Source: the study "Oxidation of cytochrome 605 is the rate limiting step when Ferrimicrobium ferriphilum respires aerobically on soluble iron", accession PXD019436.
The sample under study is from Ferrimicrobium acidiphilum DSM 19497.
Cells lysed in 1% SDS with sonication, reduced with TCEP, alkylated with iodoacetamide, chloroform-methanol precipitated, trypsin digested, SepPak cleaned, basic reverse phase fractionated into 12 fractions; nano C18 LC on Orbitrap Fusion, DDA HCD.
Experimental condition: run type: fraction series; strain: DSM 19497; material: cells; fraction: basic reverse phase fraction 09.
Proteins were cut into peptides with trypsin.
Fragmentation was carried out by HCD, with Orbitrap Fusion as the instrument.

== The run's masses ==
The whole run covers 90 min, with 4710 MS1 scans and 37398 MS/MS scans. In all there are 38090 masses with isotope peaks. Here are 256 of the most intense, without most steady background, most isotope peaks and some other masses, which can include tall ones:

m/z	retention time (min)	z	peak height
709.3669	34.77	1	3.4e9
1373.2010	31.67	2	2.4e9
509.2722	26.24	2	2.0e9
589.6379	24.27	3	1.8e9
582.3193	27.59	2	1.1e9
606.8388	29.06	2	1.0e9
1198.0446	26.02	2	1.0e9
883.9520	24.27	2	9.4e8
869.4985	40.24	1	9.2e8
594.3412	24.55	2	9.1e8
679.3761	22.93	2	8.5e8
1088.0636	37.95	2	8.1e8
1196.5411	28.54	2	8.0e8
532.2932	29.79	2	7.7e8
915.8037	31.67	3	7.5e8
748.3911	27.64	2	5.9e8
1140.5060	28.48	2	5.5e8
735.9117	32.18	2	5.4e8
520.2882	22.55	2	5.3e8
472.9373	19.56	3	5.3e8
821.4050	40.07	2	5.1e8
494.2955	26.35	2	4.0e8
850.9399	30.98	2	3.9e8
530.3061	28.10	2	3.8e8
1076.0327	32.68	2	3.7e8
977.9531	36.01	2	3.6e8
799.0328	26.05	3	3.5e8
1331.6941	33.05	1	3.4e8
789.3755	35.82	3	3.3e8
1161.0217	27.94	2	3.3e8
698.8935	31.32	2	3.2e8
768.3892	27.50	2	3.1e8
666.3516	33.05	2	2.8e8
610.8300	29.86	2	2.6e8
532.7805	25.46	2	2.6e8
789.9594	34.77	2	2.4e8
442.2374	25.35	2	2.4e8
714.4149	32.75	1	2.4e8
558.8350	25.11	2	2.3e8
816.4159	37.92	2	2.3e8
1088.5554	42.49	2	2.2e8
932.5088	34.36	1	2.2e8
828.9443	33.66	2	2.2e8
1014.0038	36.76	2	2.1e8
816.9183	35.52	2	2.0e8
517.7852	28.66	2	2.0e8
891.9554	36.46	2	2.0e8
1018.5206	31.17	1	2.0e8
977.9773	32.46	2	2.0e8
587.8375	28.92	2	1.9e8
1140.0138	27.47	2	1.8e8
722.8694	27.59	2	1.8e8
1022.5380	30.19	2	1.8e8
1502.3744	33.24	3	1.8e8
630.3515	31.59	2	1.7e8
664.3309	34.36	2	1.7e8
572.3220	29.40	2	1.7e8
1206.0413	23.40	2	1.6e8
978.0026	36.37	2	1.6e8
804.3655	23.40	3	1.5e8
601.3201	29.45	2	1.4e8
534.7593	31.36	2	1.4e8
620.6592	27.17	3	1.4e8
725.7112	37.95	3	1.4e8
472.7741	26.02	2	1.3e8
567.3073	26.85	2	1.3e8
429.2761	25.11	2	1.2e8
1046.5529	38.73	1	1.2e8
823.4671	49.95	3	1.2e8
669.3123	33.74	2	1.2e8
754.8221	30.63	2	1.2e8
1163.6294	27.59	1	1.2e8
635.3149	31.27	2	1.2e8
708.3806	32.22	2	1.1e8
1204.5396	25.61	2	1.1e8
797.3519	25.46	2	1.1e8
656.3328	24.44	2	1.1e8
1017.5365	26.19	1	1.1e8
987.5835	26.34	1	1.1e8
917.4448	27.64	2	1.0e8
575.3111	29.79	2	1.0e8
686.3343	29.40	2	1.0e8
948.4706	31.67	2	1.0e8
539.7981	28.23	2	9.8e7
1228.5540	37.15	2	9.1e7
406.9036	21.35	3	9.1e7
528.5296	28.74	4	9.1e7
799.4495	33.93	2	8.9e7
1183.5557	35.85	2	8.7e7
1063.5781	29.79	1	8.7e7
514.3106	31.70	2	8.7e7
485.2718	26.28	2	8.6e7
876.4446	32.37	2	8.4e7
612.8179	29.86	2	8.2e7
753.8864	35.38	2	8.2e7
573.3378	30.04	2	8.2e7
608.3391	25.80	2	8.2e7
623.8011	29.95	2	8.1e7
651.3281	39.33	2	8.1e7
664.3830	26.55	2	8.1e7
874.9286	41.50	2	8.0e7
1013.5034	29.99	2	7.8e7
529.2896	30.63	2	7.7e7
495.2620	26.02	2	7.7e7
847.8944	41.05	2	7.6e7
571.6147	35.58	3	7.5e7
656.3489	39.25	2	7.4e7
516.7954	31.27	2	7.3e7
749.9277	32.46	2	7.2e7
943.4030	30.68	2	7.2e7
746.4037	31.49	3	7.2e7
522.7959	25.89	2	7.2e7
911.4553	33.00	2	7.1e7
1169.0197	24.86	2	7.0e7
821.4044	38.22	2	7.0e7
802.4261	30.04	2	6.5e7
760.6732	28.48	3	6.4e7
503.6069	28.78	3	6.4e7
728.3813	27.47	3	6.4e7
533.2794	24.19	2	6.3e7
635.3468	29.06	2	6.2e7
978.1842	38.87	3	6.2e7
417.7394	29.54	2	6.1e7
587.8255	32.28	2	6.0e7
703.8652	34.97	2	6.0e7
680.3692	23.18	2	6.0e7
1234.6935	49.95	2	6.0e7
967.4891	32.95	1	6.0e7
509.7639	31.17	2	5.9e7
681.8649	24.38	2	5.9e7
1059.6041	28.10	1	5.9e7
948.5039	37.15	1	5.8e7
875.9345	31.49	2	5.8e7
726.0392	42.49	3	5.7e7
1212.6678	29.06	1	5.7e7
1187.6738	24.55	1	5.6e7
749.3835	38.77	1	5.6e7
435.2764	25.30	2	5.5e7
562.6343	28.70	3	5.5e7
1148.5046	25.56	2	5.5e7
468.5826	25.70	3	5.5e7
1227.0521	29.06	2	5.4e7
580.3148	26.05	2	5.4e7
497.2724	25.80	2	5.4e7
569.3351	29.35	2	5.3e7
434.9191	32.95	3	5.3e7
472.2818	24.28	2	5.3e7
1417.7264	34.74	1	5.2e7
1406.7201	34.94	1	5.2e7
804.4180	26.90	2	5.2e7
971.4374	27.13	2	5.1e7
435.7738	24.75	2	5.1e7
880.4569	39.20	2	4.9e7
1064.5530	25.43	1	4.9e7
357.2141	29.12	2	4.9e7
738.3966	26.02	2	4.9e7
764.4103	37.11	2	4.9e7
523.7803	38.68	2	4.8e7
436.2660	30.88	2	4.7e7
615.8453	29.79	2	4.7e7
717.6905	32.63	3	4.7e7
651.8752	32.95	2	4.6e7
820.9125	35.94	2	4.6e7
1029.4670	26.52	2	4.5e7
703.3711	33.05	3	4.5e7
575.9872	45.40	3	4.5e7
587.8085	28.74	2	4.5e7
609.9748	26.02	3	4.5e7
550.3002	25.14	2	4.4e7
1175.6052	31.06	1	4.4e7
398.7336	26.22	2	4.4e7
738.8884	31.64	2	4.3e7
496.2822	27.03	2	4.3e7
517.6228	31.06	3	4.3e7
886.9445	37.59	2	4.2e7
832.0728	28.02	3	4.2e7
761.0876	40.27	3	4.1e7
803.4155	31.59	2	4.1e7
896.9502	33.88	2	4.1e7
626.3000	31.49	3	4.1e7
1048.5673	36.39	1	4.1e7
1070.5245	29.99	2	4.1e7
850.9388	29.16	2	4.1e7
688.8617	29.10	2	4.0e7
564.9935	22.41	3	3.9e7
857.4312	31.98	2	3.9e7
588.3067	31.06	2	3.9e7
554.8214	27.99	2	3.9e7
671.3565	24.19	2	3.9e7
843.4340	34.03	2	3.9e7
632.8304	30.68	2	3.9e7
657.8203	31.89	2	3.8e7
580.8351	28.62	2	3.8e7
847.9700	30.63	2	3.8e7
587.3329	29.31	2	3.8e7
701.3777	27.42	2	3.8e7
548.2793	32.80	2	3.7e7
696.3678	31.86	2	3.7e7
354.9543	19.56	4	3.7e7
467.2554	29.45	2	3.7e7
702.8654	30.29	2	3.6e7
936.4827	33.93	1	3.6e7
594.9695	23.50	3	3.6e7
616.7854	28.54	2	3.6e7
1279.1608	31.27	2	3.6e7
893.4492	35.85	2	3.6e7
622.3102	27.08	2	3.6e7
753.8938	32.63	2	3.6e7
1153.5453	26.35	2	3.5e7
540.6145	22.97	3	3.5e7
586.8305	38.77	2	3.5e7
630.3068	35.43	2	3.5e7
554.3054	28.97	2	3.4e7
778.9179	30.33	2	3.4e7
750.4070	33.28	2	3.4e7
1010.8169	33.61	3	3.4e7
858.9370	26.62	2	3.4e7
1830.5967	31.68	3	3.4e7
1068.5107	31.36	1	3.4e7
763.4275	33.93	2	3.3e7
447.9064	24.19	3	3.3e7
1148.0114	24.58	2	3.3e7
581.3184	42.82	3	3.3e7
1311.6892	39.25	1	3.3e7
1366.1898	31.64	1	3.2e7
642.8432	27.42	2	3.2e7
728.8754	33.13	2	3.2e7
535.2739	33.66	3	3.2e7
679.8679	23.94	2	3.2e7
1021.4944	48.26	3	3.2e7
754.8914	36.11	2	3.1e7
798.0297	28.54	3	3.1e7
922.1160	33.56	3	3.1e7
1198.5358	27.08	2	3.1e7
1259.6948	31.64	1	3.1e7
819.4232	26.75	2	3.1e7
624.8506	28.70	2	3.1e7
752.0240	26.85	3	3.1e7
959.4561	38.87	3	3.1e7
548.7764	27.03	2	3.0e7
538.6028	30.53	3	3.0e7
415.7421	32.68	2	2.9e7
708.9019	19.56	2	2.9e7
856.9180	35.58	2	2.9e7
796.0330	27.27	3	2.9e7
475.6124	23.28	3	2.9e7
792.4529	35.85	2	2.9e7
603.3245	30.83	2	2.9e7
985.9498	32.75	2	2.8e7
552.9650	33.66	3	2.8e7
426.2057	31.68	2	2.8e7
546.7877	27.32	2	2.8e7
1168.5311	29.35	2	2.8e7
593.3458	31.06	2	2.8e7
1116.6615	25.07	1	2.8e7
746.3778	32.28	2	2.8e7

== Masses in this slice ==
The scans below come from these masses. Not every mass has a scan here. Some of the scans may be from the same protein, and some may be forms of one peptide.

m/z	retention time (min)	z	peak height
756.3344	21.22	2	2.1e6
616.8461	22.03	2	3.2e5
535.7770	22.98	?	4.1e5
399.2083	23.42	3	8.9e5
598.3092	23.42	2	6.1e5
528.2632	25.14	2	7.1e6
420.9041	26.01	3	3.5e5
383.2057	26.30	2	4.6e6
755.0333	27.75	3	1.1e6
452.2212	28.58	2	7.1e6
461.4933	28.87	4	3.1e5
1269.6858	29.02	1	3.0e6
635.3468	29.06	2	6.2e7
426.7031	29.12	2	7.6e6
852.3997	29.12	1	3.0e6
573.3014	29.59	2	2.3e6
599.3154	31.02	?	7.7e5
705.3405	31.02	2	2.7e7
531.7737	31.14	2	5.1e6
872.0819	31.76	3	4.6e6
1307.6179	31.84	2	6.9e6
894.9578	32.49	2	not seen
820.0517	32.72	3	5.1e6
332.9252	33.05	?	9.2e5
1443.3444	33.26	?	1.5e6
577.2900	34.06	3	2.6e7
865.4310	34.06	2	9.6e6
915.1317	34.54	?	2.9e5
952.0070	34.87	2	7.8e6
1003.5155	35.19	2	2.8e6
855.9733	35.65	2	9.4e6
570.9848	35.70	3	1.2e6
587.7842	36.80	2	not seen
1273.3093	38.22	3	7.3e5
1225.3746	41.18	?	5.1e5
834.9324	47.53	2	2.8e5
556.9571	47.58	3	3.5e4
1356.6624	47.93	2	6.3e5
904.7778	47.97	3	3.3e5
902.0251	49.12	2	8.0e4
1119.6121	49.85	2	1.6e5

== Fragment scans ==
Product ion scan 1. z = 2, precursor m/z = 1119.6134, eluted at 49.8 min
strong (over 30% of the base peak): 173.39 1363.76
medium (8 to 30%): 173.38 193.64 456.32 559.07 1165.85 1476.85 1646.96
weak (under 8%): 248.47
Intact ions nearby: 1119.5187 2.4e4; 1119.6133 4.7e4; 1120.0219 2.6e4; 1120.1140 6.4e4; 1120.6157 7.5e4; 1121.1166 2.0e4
What each peak is:
y13 1363.76
y14 +L 1476.85
y16 +GI 1646.96
Hits:
* ASNYGVGILPFYPLASGLLTGK	weak
From: L-glyceraldehyde 3-phosphate reductase (gpr2, A0A0D8FTV8), if the peptide is right

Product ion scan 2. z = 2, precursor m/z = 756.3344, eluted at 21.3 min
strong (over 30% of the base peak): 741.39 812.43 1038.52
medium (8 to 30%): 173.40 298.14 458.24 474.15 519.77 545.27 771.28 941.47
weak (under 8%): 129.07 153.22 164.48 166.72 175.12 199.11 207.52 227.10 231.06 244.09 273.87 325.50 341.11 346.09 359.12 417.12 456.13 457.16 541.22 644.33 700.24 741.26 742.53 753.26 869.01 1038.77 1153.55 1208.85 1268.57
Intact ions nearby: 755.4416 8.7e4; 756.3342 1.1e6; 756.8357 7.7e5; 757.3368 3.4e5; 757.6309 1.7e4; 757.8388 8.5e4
What each peak is:
y1 +R 175.12
y4 +PGE 458.24
y5 +S 545.27
y6 +V 644.33
y7 +P 741.39
y8 +A 812.43
y9 +E 941.47
y10 +P 1038.52
y10++ 519.77
y11 +D 1153.55
y12 +N(deam) 1268.57
b2 +GA 129.07
b3 +D 244.09
b4 +N(deam) 359.12
b5 +D 474.15
b7 +PE 700.24
b8 +A 771.28
b4-H2O 341.11
b5-H2O 456.13
b8-H2O 753.26
int(PE-CO) 199.11
int(PE) 227.10
int(DN(deam)) 231.06
int(PEA) 298.14
int(DN(deam)D) 346.09
int(N(deam)DPE) 457.16
Hits:
* GADN(deam)DPEAPVSPGER	very strong
From: NADH-quinone oxidoreductase subunit I (nqo9, A0A0D8FXH4)

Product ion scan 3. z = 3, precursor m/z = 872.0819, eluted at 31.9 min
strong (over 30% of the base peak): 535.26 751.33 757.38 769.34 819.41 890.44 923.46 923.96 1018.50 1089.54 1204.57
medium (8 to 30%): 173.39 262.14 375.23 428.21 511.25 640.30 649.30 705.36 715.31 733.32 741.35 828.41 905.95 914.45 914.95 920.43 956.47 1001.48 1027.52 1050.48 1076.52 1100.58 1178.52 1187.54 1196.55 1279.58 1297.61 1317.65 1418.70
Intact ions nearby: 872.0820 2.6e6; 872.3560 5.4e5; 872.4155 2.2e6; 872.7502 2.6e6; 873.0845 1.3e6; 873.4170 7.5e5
What each peak is:
y2 +DK 262.14
y3 +L 375.23
y4 +C(cam) 535.26
y6 +GL 705.36
y7 +N 819.41
y8 +A 890.44
y9 +Q 1018.50
y10 +A 1089.54
y11 +D 1204.57
y12 +L 1317.65
y13 +T 1418.70
y17++ 923.46
b8 769.34
b12 1196.55
y9-NH3 1001.48
y11-NH3 1187.54
y17-H2O++ 914.45
y17-NH3++ 914.95
b8-H2O 751.33
b11-H2O 1050.48
b13-H2O 1279.58
a8 741.35
int(PTTQ) 428.21
y17++ iso1 923.96
Hits:
* LSGSSSSYPTTQTLDAQANGLC(cam)LDK	very strong
From: Septum formation-related domain-containing protein (FEAC_27440, A0A0D8FRB0)

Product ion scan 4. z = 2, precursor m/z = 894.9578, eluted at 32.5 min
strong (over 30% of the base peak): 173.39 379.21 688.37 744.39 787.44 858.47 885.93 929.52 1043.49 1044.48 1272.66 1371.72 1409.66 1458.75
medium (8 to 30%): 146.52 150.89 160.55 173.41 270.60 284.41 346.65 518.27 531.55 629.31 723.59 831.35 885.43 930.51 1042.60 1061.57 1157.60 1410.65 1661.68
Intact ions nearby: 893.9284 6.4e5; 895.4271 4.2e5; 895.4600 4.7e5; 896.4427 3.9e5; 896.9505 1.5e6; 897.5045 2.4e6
What each peak is:
y4 518.27
y6 +GI 688.37
y7 +V 787.44
y8 +A 858.47
y9 +A 929.52
y10 +I 1042.60
y12 +DD 1272.66
y13 +V 1371.72
y14 +S 1458.75
Hits:
* SSGVSVDDIAAVGITNQR	very strong
From: Glycerol kinase (glpK2, A0A0D8FQZ6)

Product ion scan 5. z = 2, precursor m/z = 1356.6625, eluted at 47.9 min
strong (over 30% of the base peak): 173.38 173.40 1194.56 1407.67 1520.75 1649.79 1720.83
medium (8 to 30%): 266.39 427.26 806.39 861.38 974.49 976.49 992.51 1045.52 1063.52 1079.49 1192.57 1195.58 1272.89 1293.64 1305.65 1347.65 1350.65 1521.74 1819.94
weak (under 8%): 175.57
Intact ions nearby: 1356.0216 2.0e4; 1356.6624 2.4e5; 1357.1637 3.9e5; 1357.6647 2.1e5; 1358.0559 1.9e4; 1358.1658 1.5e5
What each peak is:
y8 976.49
y10 +MS 1194.56
y11 +V 1293.64
y12 +G 1350.65
y13 +G 1407.67
y14 +L 1520.75
y16 +AE 1720.83
b4 427.26
b7 +YDT 806.39
b9 +SV 992.51
b10 +A 1063.52
b11 +E 1192.57
b12 +L 1305.65
b16 1649.79
b9-H2O 974.49
b10-H2O 1045.52
parent-H2O++ 1347.65
Hits:
* LAEIYDTSVAELGGVMSEDLTEELK	strong
From: Bacterial proteasome activator (FEAC_21080, A0A0D8FSK4)

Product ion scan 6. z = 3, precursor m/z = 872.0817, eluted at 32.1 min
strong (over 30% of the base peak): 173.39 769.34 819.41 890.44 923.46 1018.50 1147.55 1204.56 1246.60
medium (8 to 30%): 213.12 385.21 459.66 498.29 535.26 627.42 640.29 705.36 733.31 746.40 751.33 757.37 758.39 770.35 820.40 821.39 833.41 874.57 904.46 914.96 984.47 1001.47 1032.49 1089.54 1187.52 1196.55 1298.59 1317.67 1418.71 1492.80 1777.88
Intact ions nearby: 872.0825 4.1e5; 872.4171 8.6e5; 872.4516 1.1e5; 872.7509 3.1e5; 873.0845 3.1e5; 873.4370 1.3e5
Same precursor as scan 3 and at about the same time. Shared peaks include scan 3's y6, y7, y8, y9, y10, y11, y13 and y17++.
What each peak is:
y4 535.26
y6 +GL 705.36
y7 +N 819.41
y8 +A 890.44
y9 +Q 1018.50
y10 +A 1089.54
y11 +D 1204.56
y13 +TL 1418.71
y17++ 923.46
b8 769.34
b12 1196.55
y9-NH3 1001.47
b8-H2O 751.33
Hits:
* LSGSSSSYPTTQTLDAQANGLC(cam)LDK	strong
From: Septum formation-related domain-containing protein (FEAC_27440, A0A0D8FRB0)

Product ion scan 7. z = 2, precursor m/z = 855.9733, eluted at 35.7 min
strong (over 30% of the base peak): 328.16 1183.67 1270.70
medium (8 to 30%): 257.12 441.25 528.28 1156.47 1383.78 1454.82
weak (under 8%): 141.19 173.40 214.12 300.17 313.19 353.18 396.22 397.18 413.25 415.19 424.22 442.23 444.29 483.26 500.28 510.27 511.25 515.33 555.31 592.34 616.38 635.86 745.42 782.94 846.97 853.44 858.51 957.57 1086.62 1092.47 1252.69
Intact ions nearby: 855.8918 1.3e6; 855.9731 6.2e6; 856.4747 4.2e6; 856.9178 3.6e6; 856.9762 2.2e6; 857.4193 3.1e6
What each peak is:
y4 444.29
y5 +A 515.33
y6 +T 616.38
y7 +E 745.42
y8 +L 858.51
y9 +V 957.57
y10 +E 1086.62
y11 +P 1183.67
y11++ 592.34
y12 +S 1270.70
y12++ 635.86
y13 +I 1383.78
y14 +A 1454.82
b3 +GAQ 257.12
b4 +A 328.16
b5 +I 441.25
b6 +S 528.28
b9 +PEV 853.44
y12-H2O 1252.69
y15-H2O++ 782.94
b5-NH3 424.22
b6-H2O 510.27
b6-NH3 511.25
a4 300.17
a5 413.25
a6 500.28
parent-H2O++ 846.97
int(QAI) 313.19
Hits:
* GAQAISPEVLETAGVIR	very strong
From: Large ribosomal subunit protein uL15 (rplO, A0A0D8FX62)

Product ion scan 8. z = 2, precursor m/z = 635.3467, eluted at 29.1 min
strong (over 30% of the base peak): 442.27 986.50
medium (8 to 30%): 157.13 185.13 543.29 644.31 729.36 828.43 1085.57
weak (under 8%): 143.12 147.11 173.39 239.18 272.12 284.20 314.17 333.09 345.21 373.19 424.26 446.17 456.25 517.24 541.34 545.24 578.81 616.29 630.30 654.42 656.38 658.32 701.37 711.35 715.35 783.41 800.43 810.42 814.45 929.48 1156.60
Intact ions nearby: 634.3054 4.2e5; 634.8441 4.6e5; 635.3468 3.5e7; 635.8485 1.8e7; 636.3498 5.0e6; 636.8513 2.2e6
What each peak is:
y1 +K 147.11
y3 +PT 345.21
y4 +P 442.27
y5 +V 541.34
y6 +L 654.42
y7 +C(cam) 814.45
y8 +D 929.48
y9 +G 986.50
y10 +V 1085.57
y10++ 543.29
y11 +A 1156.60
y11++ 578.81
b2 +LA 185.13
b3 +V 284.20
b5 +GD 456.25
b7 +C(cam)L 729.36
b8 +V 828.43
y4-H2O 424.26
b7-H2O 711.35
b8-H2O 810.42
a2 157.13
a7 701.37
a8 800.43
int(VGD) 272.12
int(GDC(cam)) 333.09
int(C(cam)LV) 373.19
int(GDC(cam)L) 446.17
Hits:
* LAVGDC(cam)LVPPTK	very strong
From: Septum formation-related domain-containing protein (FEAC_27440, A0A0D8FRB0)

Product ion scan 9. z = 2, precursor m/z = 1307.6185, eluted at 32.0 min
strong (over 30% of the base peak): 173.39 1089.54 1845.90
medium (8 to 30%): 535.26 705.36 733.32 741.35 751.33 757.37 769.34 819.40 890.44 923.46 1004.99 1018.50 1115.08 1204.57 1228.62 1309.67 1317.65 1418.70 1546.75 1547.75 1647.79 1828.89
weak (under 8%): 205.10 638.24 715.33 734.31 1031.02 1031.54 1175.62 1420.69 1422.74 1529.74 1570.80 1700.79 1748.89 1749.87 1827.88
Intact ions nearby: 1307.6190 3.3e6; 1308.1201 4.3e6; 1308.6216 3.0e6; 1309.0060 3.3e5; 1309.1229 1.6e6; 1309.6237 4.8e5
The same neutral mass as scan 6, in a different charge state and at about the same time. Shared peaks include that scan's y6, y7, y8, y9, y10, y11, y13 and y17++.
What each peak is:
y4 535.26
y6 +GL 705.36
y7 +N 819.40
y8 +A 890.44
y9 +Q 1018.50
y10 +A 1089.54
y11 +D 1204.57
y12 +L 1317.65
y13 +T 1418.70
y14 +Q 1546.75
y15 +T 1647.79
y17 +PT 1845.90
y17++ 923.46
y18++ +Y 1004.99
b8 769.34
y14-NH3 1529.74
y17-H2O 1827.88
y17-NH3 1828.89
b8-H2O 751.33
a8 741.35
y14 iso1 1547.75
Hits:
* LSGSSSSYPTTQTLDAQANGLC(cam)LDK	very strong
From: Septum formation-related domain-containing protein (FEAC_27440, A0A0D8FRB0)

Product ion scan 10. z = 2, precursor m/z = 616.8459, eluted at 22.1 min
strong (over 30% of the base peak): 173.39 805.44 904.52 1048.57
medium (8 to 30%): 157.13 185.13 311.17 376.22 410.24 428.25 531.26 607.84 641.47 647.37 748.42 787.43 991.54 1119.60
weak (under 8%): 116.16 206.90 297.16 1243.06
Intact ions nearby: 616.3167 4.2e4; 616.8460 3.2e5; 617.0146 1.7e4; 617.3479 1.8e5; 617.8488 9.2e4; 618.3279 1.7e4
What each peak is:
y3 +TQK 376.22
y6 +SIA 647.37
y7 +T 748.42
y8 +G 805.44
y9 +V 904.52
y10 +S 991.54
y11 +G 1048.57
y12 +A 1119.60
b2 +LA 185.13
b5 +GSV 428.25
y8-H2O 787.43
b4-H2O 311.17
b5-H2O 410.24
a2 157.13
parent-H2O++ 607.84
Hits:
* LAGSVGTSIATQK	very strong
From: Uncharacterized protein (FEAC_18150, A0A0D8FT46)

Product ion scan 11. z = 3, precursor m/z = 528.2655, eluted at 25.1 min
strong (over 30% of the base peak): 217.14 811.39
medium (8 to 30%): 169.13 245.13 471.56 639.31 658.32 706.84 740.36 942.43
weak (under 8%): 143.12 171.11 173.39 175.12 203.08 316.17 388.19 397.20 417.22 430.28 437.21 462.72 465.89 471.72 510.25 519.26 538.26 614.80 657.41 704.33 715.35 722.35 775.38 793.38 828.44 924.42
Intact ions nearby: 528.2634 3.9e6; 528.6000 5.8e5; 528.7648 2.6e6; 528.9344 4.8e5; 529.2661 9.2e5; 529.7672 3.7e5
What each peak is:
y1 +R 175.12
y4 +AAI 430.28
y6 +QV 657.41
y11++ 614.80
y12++ +S 658.32
y13++ +P 706.84
y13+++ 471.56
b2 +VA 171.11
a2 143.12
Hits:
* VAPSGMMDHQVAAIR	strong
From: Delta-aminolevulinic acid dehydratase (hemB, A0A0D8FWJ4)

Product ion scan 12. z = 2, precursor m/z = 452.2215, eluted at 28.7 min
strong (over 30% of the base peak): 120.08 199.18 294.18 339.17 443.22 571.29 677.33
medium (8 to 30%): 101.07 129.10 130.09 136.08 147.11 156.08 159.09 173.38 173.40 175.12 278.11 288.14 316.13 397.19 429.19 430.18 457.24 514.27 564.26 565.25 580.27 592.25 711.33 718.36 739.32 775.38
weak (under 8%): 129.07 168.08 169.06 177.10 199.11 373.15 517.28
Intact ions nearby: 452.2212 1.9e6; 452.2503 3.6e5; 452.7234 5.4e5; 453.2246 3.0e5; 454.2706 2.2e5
What each peak is:
y1 +K 147.11
y2 +F 294.18
y3 +Y 457.24
y4 +G 514.27
y5 +G 571.29
y6 +F 718.36
y7 +G 775.38
y1-H2O 129.10
y1-NH3 130.09
b2-H2O 168.08
b2-NH3 169.06
b3-NH3 316.13
b4-NH3 373.15
b5-H2O 429.19
b5-NH3 430.18
b6-H2O 592.25
b7-H2O 739.32
a1 101.07
parent-H2O++ 443.22
int(GGY) 278.11
F immonium 120.08
Y immonium 136.08
Hits:
* QGFGGYFK	very strong
From: ATP synthase subunit a (atpB, A0A0D8FW98)

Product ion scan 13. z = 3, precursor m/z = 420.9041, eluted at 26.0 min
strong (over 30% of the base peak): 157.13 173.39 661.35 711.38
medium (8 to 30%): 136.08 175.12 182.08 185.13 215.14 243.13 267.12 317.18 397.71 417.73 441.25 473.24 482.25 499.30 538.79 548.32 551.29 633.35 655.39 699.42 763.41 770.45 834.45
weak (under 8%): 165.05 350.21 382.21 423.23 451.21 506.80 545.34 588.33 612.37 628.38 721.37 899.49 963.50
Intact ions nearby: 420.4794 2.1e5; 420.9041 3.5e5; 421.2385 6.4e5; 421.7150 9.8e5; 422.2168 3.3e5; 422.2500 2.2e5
What each peak is:
y1 +R 175.12
y4 +ELK 545.34
y6 +AM(ox) 763.41
y6++ 382.21
y7 +A 834.45
y7++ 417.73
y8++ +E 482.25
y9++ +L 538.79
b2 +AL 185.13
y5-CH4SO 628.38
y6-CH4SO 699.42
y6-CH4SO++ 350.21
y7-CH4SO 770.45
y8-CH4SO 899.49
y8-H2O++ 473.24
a2 157.13
Hits:
* ALLEAAM(ox)ELKR	very strong
From: Pyruvate, phosphate dikinase (ppdK, A0A0D8FS54)

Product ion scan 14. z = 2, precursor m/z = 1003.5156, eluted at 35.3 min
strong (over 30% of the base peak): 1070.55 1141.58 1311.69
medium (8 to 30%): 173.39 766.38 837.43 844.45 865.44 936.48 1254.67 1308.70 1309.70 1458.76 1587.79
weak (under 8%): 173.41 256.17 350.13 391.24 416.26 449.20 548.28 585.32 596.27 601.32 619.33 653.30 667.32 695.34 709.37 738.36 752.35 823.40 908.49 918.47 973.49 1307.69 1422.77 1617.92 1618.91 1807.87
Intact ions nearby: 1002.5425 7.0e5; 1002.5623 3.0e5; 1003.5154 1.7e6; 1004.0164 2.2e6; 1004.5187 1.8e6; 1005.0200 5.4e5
What each peak is:
y3 +QLR 416.26
y7 844.45
y8 +E 973.49
y9 +P 1070.55
y10 +A 1141.58
y11 +I 1254.67
y12 +G 1311.69
y13 +F 1458.76
y14 +E 1587.79
y16 +GY 1807.87
b3 +VVG 256.17
b5 +YE 548.28
b6 +F 695.34
b7 +G 752.35
b8 +I 865.44
b9 +A 936.48
y11-NH3++ 619.33
b9-H2O 918.47
a9 908.49
int(GYE) 350.13
int(VGYE) 449.20
Hits:
* VVGYEFGIAPEPTTEQLR	very strong
From: Probable cytosol aminopeptidase (pepA, A0A0D8FY16)

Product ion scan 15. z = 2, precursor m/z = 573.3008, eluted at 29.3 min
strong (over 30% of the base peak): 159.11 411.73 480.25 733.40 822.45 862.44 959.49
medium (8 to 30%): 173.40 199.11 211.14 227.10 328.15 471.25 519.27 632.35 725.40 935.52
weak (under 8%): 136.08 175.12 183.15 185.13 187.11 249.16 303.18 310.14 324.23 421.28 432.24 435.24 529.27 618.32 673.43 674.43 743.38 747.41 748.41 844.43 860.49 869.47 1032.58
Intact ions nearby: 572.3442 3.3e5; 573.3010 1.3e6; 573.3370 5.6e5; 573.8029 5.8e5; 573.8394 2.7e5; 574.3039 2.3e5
What each peak is:
y1 +R 175.12
y3 +WA 432.24
y4 +S 519.27
y5 +I 632.35
y6 +T 733.40
y7 +E 862.44
y8 +P 959.49
y8++ 480.25
b2 +SV 187.11
y7-H2O 844.43
y8-H2O++ 471.25
a2 159.11
int(PE-CO) 199.11
int(PE) 227.10
int(PET-H2O) 310.14
int(PET) 328.15
Hits:
* SVPETISWAR	very strong
From: Transaldolase (tal, A0A0D8FYC5)

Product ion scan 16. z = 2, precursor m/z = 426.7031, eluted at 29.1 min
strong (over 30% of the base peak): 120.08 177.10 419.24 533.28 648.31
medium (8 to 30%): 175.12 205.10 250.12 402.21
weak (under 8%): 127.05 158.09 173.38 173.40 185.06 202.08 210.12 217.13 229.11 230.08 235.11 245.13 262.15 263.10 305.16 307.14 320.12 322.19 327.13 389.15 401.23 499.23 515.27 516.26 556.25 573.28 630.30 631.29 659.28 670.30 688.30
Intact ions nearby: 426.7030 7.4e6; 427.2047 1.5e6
What each peak is:
y1 +R 175.12
y2 +F 322.19
y3 +P 419.24
y4 +N 533.28
y5 +D 648.31
b2 +GF 205.10
b3 +D 320.12
y1-NH3 158.09
y2-NH3 305.16
y3-H2O 401.23
y3-NH3 402.21
y4-H2O 515.27
y4-NH3 516.26
y5-H2O 630.30
y5-NH3 631.29
a2 177.10
int(DN-CO) 202.08
int(PF-CO) 217.13
int(DN) 230.08
int(FD-CO) 235.11
int(PF) 245.13
int(FD) 263.10
int(DNP) 327.13
F immonium 120.08
Hits:
* GFDNPFR	very strong
From: Large ribosomal subunit protein uL15 (rplO, A0A0D8FX62)

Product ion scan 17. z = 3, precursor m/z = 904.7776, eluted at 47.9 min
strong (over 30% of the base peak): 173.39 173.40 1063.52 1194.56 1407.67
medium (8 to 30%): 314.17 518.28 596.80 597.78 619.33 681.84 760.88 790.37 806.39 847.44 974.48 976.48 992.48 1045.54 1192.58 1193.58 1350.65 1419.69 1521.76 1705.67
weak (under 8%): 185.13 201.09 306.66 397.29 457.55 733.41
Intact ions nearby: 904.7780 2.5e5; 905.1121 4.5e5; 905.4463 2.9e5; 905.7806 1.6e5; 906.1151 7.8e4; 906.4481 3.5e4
The same neutral mass as scan 5, at another charge and at about the same time. Recurring here: that scan's b7, b10, b11, y8, y10, y12 and y13.
What each peak is:
y4 518.28
y5 +T 619.33
y7 +DL 847.44
y8 +E 976.48
y10 +MS 1194.56
y10++ 597.78
y12 +GV 1350.65
y13 +G 1407.67
y14++ +L 760.88
b2 +LA 185.13
b3 +E 314.17
b7 806.39
b9 +SV 992.48
b10 +A 1063.52
b11 +E 1192.58
b14 +LGG 1419.69
b9-H2O 974.48
int(AE) 201.09
b11 iso1 1193.58
Hits:
* LAEIYDTSVAELGGVMSEDLTEELK	very strong
From: Bacterial proteasome activator (FEAC_21080, A0A0D8FSK4)

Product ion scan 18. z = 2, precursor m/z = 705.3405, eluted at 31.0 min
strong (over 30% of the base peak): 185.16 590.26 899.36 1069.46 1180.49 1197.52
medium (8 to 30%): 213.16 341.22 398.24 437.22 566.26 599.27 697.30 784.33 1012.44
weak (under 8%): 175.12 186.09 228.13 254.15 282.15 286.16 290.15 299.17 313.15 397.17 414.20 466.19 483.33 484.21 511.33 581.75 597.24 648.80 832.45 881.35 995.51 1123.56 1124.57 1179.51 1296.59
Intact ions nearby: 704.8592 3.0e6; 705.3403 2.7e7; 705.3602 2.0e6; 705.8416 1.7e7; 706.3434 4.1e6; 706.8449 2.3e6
What each peak is:
y1 +R 175.12
y2 +D 290.15
y3 +F 437.22
y4 +E 566.26
y5 +M 697.30
y6 +S 784.33
y7 +D 899.36
y8 +I 1012.44
y9 +G 1069.46
y10 +Q 1197.52
y10++ 599.27
y11 +V 1296.59
y11++ 648.80
b2 +IV 213.16
b3 +Q 341.22
b4 +G 398.24
b5 +I 511.33
y7-H2O 881.35
y10-H2O 1179.51
y10-NH3 1180.49
y10-H2O++ 590.26
a2 185.16
a5 483.33
int(QG) 186.09
int(VQ) 228.13
int(QGI) 299.17
int(QGID) 414.20
Hits:
* IVQGIDSMEFDR	very strong
From: Pyruvate, phosphate dikinase (ppdK, A0A0D8FS54)

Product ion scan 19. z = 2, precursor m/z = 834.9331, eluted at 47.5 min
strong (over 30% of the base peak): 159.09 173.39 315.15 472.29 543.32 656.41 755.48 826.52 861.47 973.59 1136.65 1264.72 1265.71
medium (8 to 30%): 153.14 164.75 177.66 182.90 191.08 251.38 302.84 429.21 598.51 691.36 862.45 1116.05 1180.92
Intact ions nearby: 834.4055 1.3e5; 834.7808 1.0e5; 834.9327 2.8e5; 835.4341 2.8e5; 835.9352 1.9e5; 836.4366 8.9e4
What each peak is:
y4 472.29
y5 +A 543.32
y6 +L 656.41
y7 +V 755.48
y8 +A 826.52
y9 +F 973.59
y10 +Y 1136.65
y11 +Q 1264.72
a2 191.08
int(WQ) 315.15
W immonium 159.09
y11 iso1 1265.71
Hits:
* SMWQYFAVLAPSLR	very strong
From: GMP synthase [glutamine-hydrolyzing] (guaA, A0A0D8FXT2)

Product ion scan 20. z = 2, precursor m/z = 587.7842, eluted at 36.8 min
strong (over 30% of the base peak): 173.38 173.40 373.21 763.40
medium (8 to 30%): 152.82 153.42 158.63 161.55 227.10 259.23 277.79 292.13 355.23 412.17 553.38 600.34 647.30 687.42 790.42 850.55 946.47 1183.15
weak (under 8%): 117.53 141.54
What each peak is: no ion series assigned
Hits: unknown

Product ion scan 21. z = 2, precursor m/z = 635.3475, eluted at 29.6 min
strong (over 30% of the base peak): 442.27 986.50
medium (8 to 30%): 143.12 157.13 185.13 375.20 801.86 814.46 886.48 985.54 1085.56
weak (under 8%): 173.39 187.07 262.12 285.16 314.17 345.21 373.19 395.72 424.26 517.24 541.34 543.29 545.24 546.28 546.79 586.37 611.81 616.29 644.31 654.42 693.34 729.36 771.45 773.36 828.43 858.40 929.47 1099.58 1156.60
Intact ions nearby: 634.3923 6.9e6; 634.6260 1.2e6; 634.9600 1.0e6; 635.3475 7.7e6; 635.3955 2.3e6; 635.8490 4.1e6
Same precursor as scan 8 and at about the same time. The peaks in common include that scan's y4, y5, y6, y8, y9, y10, y10++ and y11.
What each peak is:
y3 +PTK 345.21
y4 +P 442.27
y5 +V 541.34
y6 +L 654.42
y8 +DC(cam) 929.47
y9 +G 986.50
y10 +V 1085.56
y10++ 543.29
y11 +A 1156.60
b2 +LA 185.13
b7 729.36
b8 +V 828.43
y4-H2O 424.26
a2 157.13
int(C(cam)LV) 373.19
Hits:
* LAVGDC(cam)LVPPTK	very strong
From: Septum formation-related domain-containing protein (FEAC_27440, A0A0D8FRB0)

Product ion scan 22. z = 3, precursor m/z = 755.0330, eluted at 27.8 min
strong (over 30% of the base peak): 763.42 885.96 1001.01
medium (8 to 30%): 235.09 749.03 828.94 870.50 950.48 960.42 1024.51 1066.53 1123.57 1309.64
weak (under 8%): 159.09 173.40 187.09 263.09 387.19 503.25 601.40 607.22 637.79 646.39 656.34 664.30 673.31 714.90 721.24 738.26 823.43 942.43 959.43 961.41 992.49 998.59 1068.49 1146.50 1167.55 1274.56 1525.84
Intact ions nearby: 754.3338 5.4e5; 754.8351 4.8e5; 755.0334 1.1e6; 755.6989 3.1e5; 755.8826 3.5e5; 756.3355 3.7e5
What each peak is:
y5 601.40
y8 +PGD 870.50
y9 +K 998.59
y14++ 714.90
y15 +P 1525.84
y15++ 763.42
y16++ +M 828.94
y17++ +N 885.96
y18++ +E 950.48
y19++ +T 1001.01
y20++ +M 1066.53
b2 +MM 263.09
b5 +TEN 607.22
b6 +M 738.26
y19-NH3++ 992.49
b6-NH3 721.24
a2 235.09
parent-H2O+++ 749.03
Hits:
* MMTENMPSGSAQKPGDVLITR	very strong
From: Probable cytosol aminopeptidase (pepA, A0A0D8FY16)

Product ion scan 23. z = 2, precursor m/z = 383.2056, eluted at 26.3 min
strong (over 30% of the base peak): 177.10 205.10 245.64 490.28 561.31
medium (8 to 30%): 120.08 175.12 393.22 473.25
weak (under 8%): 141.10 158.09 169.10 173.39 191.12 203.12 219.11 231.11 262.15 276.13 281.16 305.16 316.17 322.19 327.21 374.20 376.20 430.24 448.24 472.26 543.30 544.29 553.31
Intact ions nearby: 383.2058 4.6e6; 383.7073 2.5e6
What each peak is:
y1 +R 175.12
y2 +F 322.19
y3 +A 393.22
y4 +P 490.28
y4++ 245.64
y5 +A 561.31
y5++ 281.16
b2 +GF 205.10
b3 +A 276.13
y1-NH3 158.09
y2-NH3 305.16
y3-NH3 376.20
y4-H2O 472.26
y4-NH3 473.25
y5-NH3 544.29
a2 177.10
parent-H2O++ 374.20
int(AP-CO) 141.10
int(AP) 169.10
int(FA-CO) 191.12
int(FA) 219.11
int(FAP) 316.17
F immonium 120.08
Hits:
* GFAPAFR	very strong
From: Bacterial proteasome activator (FEAC_21080, A0A0D8FSK4)

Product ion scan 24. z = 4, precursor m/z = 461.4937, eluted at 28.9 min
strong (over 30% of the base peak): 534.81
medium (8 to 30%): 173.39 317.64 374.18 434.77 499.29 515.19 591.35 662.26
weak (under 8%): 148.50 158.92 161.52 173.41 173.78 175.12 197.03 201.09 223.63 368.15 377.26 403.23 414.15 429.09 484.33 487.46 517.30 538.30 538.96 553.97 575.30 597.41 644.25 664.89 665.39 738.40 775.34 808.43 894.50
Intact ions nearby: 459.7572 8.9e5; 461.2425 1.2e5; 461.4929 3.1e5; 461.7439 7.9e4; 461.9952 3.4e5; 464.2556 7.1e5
What each peak is:
y1 +R 175.12
y4 +PIV 484.33
y5 +L 597.41
y6++ +R 377.26
y7++ +D 434.77
y8++ +E 499.29
y9++ +A 534.81
y10++ +L 591.35
y11++ +F 664.89
y12++ +M(ox) 738.40
y13+++ +H 538.30
b3 +TEH 368.15
b4 +M(ox) 515.19
b5 +F 662.26
b6 +L 775.34
b5-H2O 644.25
int(AE) 201.09
y11++ iso1 665.39
Hits:
* TEHM(ox)FLAEDRLPIVR	very strong
From: Pyruvate, phosphate dikinase (ppdK, A0A0D8FS54)

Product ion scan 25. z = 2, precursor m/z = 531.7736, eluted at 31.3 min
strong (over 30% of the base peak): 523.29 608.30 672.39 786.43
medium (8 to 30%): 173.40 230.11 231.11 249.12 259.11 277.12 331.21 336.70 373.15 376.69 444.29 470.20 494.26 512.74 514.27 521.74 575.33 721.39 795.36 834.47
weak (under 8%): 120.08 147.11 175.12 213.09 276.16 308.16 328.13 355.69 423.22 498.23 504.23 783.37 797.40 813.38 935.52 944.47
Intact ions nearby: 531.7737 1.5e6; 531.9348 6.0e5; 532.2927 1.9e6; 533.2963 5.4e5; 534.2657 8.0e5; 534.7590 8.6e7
What each peak is:
y1 +R 175.12
y3 +GV 331.21
y4 +L 444.29
y5 +M 575.33
y6 +P 672.39
y6++ 336.70
y7 +N 786.43
b2 +EF 277.12
b2-H2O 259.11
b3-H2O 373.15
b4-H2O 470.20
a2 249.12
F immonium 120.08
Hits:
* EFNPMLGVR	very strong
From: Pyruvate, phosphate dikinase (ppdK, A0A0D8FS54)
Further peaks fit a co-eluting peptide: QTLINAFEK/2 at m/z 532.29, with y1 147.11, b2 230.11, y2 276.16, y3 423.22, y4 494.26, y5 608.30, y6 721.39, y7 834.47, y8 935.52

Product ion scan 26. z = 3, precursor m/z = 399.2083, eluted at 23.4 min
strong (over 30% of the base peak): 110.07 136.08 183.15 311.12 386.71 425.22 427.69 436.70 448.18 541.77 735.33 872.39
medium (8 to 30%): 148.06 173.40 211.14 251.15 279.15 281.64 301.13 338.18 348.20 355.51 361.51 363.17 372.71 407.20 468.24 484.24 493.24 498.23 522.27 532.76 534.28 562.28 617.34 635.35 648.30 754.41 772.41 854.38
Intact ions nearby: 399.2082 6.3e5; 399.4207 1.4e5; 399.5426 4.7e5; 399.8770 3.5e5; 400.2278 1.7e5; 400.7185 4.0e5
What each peak is:
y1 +E 148.06
y2 +Y 311.12
y3 +H 448.18
y5 +SI 648.30
y6 +S 735.33
y7 +H 872.39
y7++ 436.70
y8++ +I 493.24
y9++ +P 541.77
y9+++ 361.51
b2 +LP 211.14
b6 635.35
y7-H2O 854.38
y7-H2O++ 427.69
y8-H2O++ 484.24
y9-H2O++ 532.76
b6-H2O 617.34
a2 183.15
int(IH) 251.15
int(HY) 301.13
int(IHS) 338.18
int(PIH) 348.20
int(IHSS) 425.22
int(PIHSS) 522.27
H immonium 110.07
Y immonium 136.08
Hits:
* LPIHSSIHYE	very strong
From: Formate hydrogenlyase subunit 4 (hycD2, A0A0D8FTU0)

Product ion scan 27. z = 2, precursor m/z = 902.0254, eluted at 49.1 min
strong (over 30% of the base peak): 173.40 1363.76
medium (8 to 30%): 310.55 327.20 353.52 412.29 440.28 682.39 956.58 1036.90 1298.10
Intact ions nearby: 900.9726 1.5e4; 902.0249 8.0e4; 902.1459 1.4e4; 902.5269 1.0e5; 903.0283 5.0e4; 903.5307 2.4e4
What each peak is:
y10 956.58
y13 +PFY 1363.76
y13++ 682.39
b4 327.20
b5 +L 440.28
a5 412.29
Hits:
* GVGILPFYPLASGLLTGK	weak
From: L-glyceraldehyde 3-phosphate reductase (gpr2, A0A0D8FTV8), if the peptide is right

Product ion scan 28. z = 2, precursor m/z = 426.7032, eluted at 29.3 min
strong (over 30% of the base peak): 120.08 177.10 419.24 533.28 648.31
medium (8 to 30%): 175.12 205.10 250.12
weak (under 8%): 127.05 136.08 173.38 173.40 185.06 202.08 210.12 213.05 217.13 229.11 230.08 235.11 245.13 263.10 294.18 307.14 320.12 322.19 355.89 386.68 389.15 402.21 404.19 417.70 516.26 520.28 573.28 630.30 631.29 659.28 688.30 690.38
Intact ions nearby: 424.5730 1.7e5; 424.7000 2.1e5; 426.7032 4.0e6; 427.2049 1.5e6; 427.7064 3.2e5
The same precursor as scan 16 and at about the same time. The peaks in common include scan 16's b2, b3, y1, y2, y3, y4 and y5.
What each peak is:
y1 +R 175.12
y2 +F 322.19
y3 +P 419.24
y4 +N 533.28
y5 +D 648.31
b2 +GF 205.10
b3 +D 320.12
y3-NH3 402.21
y4-NH3 516.26
y5-H2O 630.30
y5-NH3 631.29
a2 177.10
parent-H2O++ 417.70
int(DN-CO) 202.08
int(PF-CO) 217.13
int(DN) 230.08
int(FD-CO) 235.11
int(PF) 245.13
int(FD) 263.10
F immonium 120.08
Hits:
* GFDNPFR	very strong
From: Large ribosomal subunit protein uL15 (rplO, A0A0D8FX62)

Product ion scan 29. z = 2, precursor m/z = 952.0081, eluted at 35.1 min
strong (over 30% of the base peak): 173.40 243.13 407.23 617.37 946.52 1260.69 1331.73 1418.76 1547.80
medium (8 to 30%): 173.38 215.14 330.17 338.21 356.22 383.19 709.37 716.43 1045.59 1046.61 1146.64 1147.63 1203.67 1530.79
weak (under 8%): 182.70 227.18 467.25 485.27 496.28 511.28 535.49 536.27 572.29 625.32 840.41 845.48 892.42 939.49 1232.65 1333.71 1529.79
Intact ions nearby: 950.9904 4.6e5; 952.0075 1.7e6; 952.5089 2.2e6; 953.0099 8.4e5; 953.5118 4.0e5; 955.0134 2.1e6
What each peak is:
y3 +PYK 407.23
y5 +PL 617.37
y6 +V 716.43
y7 +E 845.48
y8 +T 946.52
y9 +V 1045.59
y10 +T 1146.64
y11 +G 1203.67
y12 +G 1260.69
y13 +A 1331.73
y14 +S 1418.76
y15 +E 1547.80
b2 +EL 243.13
b3 +I 356.22
b4 +E 485.27
b5 +S 572.29
y15-H2O 1529.79
b3-H2O 338.21
b4-H2O 467.25
b6-H2O 625.32
b9-H2O 840.41
b10-H2O 939.49
a2 215.14
int(LI) 227.18
int(IES) 330.17
y15-H2O iso1 1530.79
Hits:
* ELIESAGGTVTEVPLPYK	very strong
From: Large ribosomal subunit protein uL15 (rplO, A0A0D8FX62)

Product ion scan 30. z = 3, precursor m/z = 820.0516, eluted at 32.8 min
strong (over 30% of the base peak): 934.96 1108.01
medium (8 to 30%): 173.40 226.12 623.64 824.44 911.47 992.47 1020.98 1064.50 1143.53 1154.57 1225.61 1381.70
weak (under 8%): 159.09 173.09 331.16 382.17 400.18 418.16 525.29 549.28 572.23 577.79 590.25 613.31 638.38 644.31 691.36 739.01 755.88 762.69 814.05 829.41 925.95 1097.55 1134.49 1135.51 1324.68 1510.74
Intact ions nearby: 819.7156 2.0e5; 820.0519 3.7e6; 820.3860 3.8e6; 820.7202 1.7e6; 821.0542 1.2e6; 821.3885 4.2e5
What each peak is:
y5 525.29
y6 +L 638.38
y8 +GE 824.44
y9 +S 911.47
y10 +W 1097.55
y10++ 549.28
y11 +G 1154.57
y11++ 577.79
y12 +A 1225.61
y12++ 613.31
y13 +V 1324.68
y14 +G 1381.70
y14++ 691.36
y15 +E 1510.74
y15++ 755.88
y16++ +F 829.41
y18++ +PN 934.96
y19++ +D 992.47
y20++ +G 1020.98
y21++ +S 1064.50
y22++ +S 1108.01
y22+++ 739.01
y23++ +A 1143.53
y23+++ 762.69
b2 +AT 173.09
b4 +AS 331.16
b7 +SGD 590.25
y18-H2O++ 925.95
b3-H2O 226.12
b5-H2O 400.18
b7-H2O 572.23
parent-H2O+++ 814.05
int(PNFEGV) 644.31
W immonium 159.09
Hits:
* ATASSGDPNFEGVAGWSGELGHGVR	very strong
From: NADH-quinone oxidoreductase subunit I (nqo9, A0A0D8FXH4)

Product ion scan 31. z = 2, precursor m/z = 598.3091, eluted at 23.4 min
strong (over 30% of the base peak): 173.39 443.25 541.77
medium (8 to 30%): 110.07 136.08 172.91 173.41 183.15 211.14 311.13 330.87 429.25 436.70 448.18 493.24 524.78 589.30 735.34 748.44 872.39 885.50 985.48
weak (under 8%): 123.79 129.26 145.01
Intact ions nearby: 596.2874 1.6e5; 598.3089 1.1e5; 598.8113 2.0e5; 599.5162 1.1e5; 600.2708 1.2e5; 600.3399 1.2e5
The same neutral mass as scan 26, in a different charge state and at about the same time. The peaks in common include scan 26's b2, y2, y3, y6, y7, y7++, y8++ and y9++.
What each peak is:
y2 +YE 311.13
y3 +H 448.18
y6 +SSI 735.34
y7 +H 872.39
y7++ 436.70
y8 +I 985.48
y8++ 493.24
y9++ +P 541.77
b2 +LP 211.14
b7 748.44
b8 +H 885.50
b8++ 443.25
b9++ +Y 524.78
a2 183.15
parent-H2O++ 589.30
H immonium 110.07
Y immonium 136.08
Hits:
* LPIHSSIHYE	very strong
From: Formate hydrogenlyase subunit 4 (hycD2, A0A0D8FTU0)

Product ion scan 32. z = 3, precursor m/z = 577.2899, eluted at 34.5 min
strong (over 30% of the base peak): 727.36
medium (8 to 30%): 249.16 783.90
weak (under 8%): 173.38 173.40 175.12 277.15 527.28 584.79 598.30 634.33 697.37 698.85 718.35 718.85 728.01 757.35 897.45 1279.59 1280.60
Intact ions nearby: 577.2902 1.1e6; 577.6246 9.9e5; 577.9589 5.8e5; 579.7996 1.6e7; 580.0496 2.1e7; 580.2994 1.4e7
What each peak is:
y1 +R 175.12
y4 +FFE 598.30
y5 +V 697.37
y7 +AE 897.45
y8++ +R 527.28
y9++ +D 584.79
y10++ +V 634.33
y11++ +E 698.85
y12++ +G 727.36
y13++ +L 783.90
b2 +YL 277.15
y12-H2O++ 718.35
y12-NH3++ 718.85
a2 249.16
Hits:
* YLGEVDRAEVFFER	very strong
From: Ribosome hibernation promoting factor (hpf, A0A0D8FUW9)

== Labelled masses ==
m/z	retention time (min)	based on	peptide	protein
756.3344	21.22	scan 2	GADN(deam)DPEAPVSPGER	nqo9
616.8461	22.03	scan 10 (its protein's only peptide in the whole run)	LAGSVGTSIATQK	Uncharacterized protein (A0A0D8FT46) (rests on one peptide)
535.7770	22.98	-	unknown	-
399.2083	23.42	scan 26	LPIHSSIHYE	hycD2
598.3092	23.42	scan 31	LPIHSSIHYE	hycD2
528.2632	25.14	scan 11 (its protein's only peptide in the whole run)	VAPSGMMDHQVAAIR	hemB (rests on one peptide)
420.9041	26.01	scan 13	ALLEAAM(ox)ELKR	ppdK
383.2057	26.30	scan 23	GFAPAFR	Bacterial proteasome activator (A0A0D8FSK4)
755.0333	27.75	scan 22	MMTENMPSGSAQKPGDVLITR	pepA
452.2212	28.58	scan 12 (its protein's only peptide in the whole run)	QGFGGYFK	atpB (rests on one peptide)
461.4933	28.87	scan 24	TEHM(ox)FLAEDRLPIVR	ppdK
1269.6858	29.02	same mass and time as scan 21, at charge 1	LAVGDC(cam)LVPPTK	Septum formation-related domain-containing protein (A0A0D8FRB0)
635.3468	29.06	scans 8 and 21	LAVGDC(cam)LVPPTK	Septum formation-related domain-containing protein (A0A0D8FRB0)
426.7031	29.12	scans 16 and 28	GFDNPFR	rplO
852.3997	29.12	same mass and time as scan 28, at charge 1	GFDNPFR	rplO
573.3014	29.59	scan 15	SVPETISWAR	tal
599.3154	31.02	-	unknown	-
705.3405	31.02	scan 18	IVQGIDSMEFDR	ppdK
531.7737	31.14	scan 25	EFNPMLGVR	ppdK
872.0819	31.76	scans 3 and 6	LSGSSSSYPTTQTLDAQANGLC(cam)LDK	Septum formation-related domain-containing protein (A0A0D8FRB0)
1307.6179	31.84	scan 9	LSGSSSSYPTTQTLDAQANGLC(cam)LDK	Septum formation-related domain-containing protein (A0A0D8FRB0)
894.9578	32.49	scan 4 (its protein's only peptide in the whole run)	SSGVSVDDIAAVGITNQR	glpK2 (rests on one peptide)
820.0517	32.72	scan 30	ATASSGDPNFEGVAGWSGELGHGVR	nqo9
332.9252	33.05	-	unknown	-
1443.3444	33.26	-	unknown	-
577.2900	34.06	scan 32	YLGEVDRAEVFFER	hpf
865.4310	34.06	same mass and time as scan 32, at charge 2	YLGEVDRAEVFFER	hpf
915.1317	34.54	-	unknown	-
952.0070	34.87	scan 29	ELIESAGGTVTEVPLPYK	rplO
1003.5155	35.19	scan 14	VVGYEFGIAPEPTTEQLR	pepA
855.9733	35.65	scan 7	GAQAISPEVLETAGVIR	rplO
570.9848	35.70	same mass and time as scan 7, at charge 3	GAQAISPEVLETAGVIR	rplO
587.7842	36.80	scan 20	unknown	-
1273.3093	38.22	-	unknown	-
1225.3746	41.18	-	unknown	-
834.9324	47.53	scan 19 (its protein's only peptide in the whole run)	SMWQYFAVLAPSLR	guaA (rests on one peptide)
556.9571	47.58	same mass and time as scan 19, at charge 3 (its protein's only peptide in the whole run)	SMWQYFAVLAPSLR	guaA (rests on one peptide)
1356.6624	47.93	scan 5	LAEIYDTSVAELGGVMSEDLTEELK	Bacterial proteasome activator (A0A0D8FSK4)
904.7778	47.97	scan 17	LAEIYDTSVAELGGVMSEDLTEELK	Bacterial proteasome activator (A0A0D8FSK4)
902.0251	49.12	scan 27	GVGILPFYPLASGLLTGK (uncertain)	gpr2, if the peptide is right
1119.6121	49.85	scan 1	ASNYGVGILPFYPLASGLLTGK (uncertain)	gpr2, if the peptide is right

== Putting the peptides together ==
- Scans 2 and 30: 2 peptides of NADH-quinone oxidoreductase subunit I (nqo9, A0A0D8FXH4). These scans cover residues 72-86 and 166-190 of its 227 residues.
- Scans 3, 6, 8, 9 and 21: 2 peptides of Septum formation-related domain-containing protein (FEAC_27440, A0A0D8FRB0). These scans cover residues 47-58 and 85-109 of its 162 residues.
- Scans 5, 17 and 23: 2 peptides of Bacterial proteasome activator (FEAC_21080, A0A0D8FSK4). These scans cover residues 68-99 of its 161 residues.
- Scans 7, 16, 28 and 29: 3 peptides of Large ribosomal subunit protein uL15 (rplO, A0A0D8FX62). These scans cover residues 65-71, 89-105 and 135-152 of its 166 residues.
- Scans 13, 18, 24 and 25: 4 peptides of Pyruvate, phosphate dikinase (ppdK, A0A0D8FS54). These scans cover residues 145-156, 562-576, 658-666 and 684-694 of its 873 residues.
- Scans 14 and 22: 2 peptides of Probable cytosol aminopeptidase (pepA, A0A0D8FY16). These scans cover residues 39-56 and 273-293 of its 454 residues.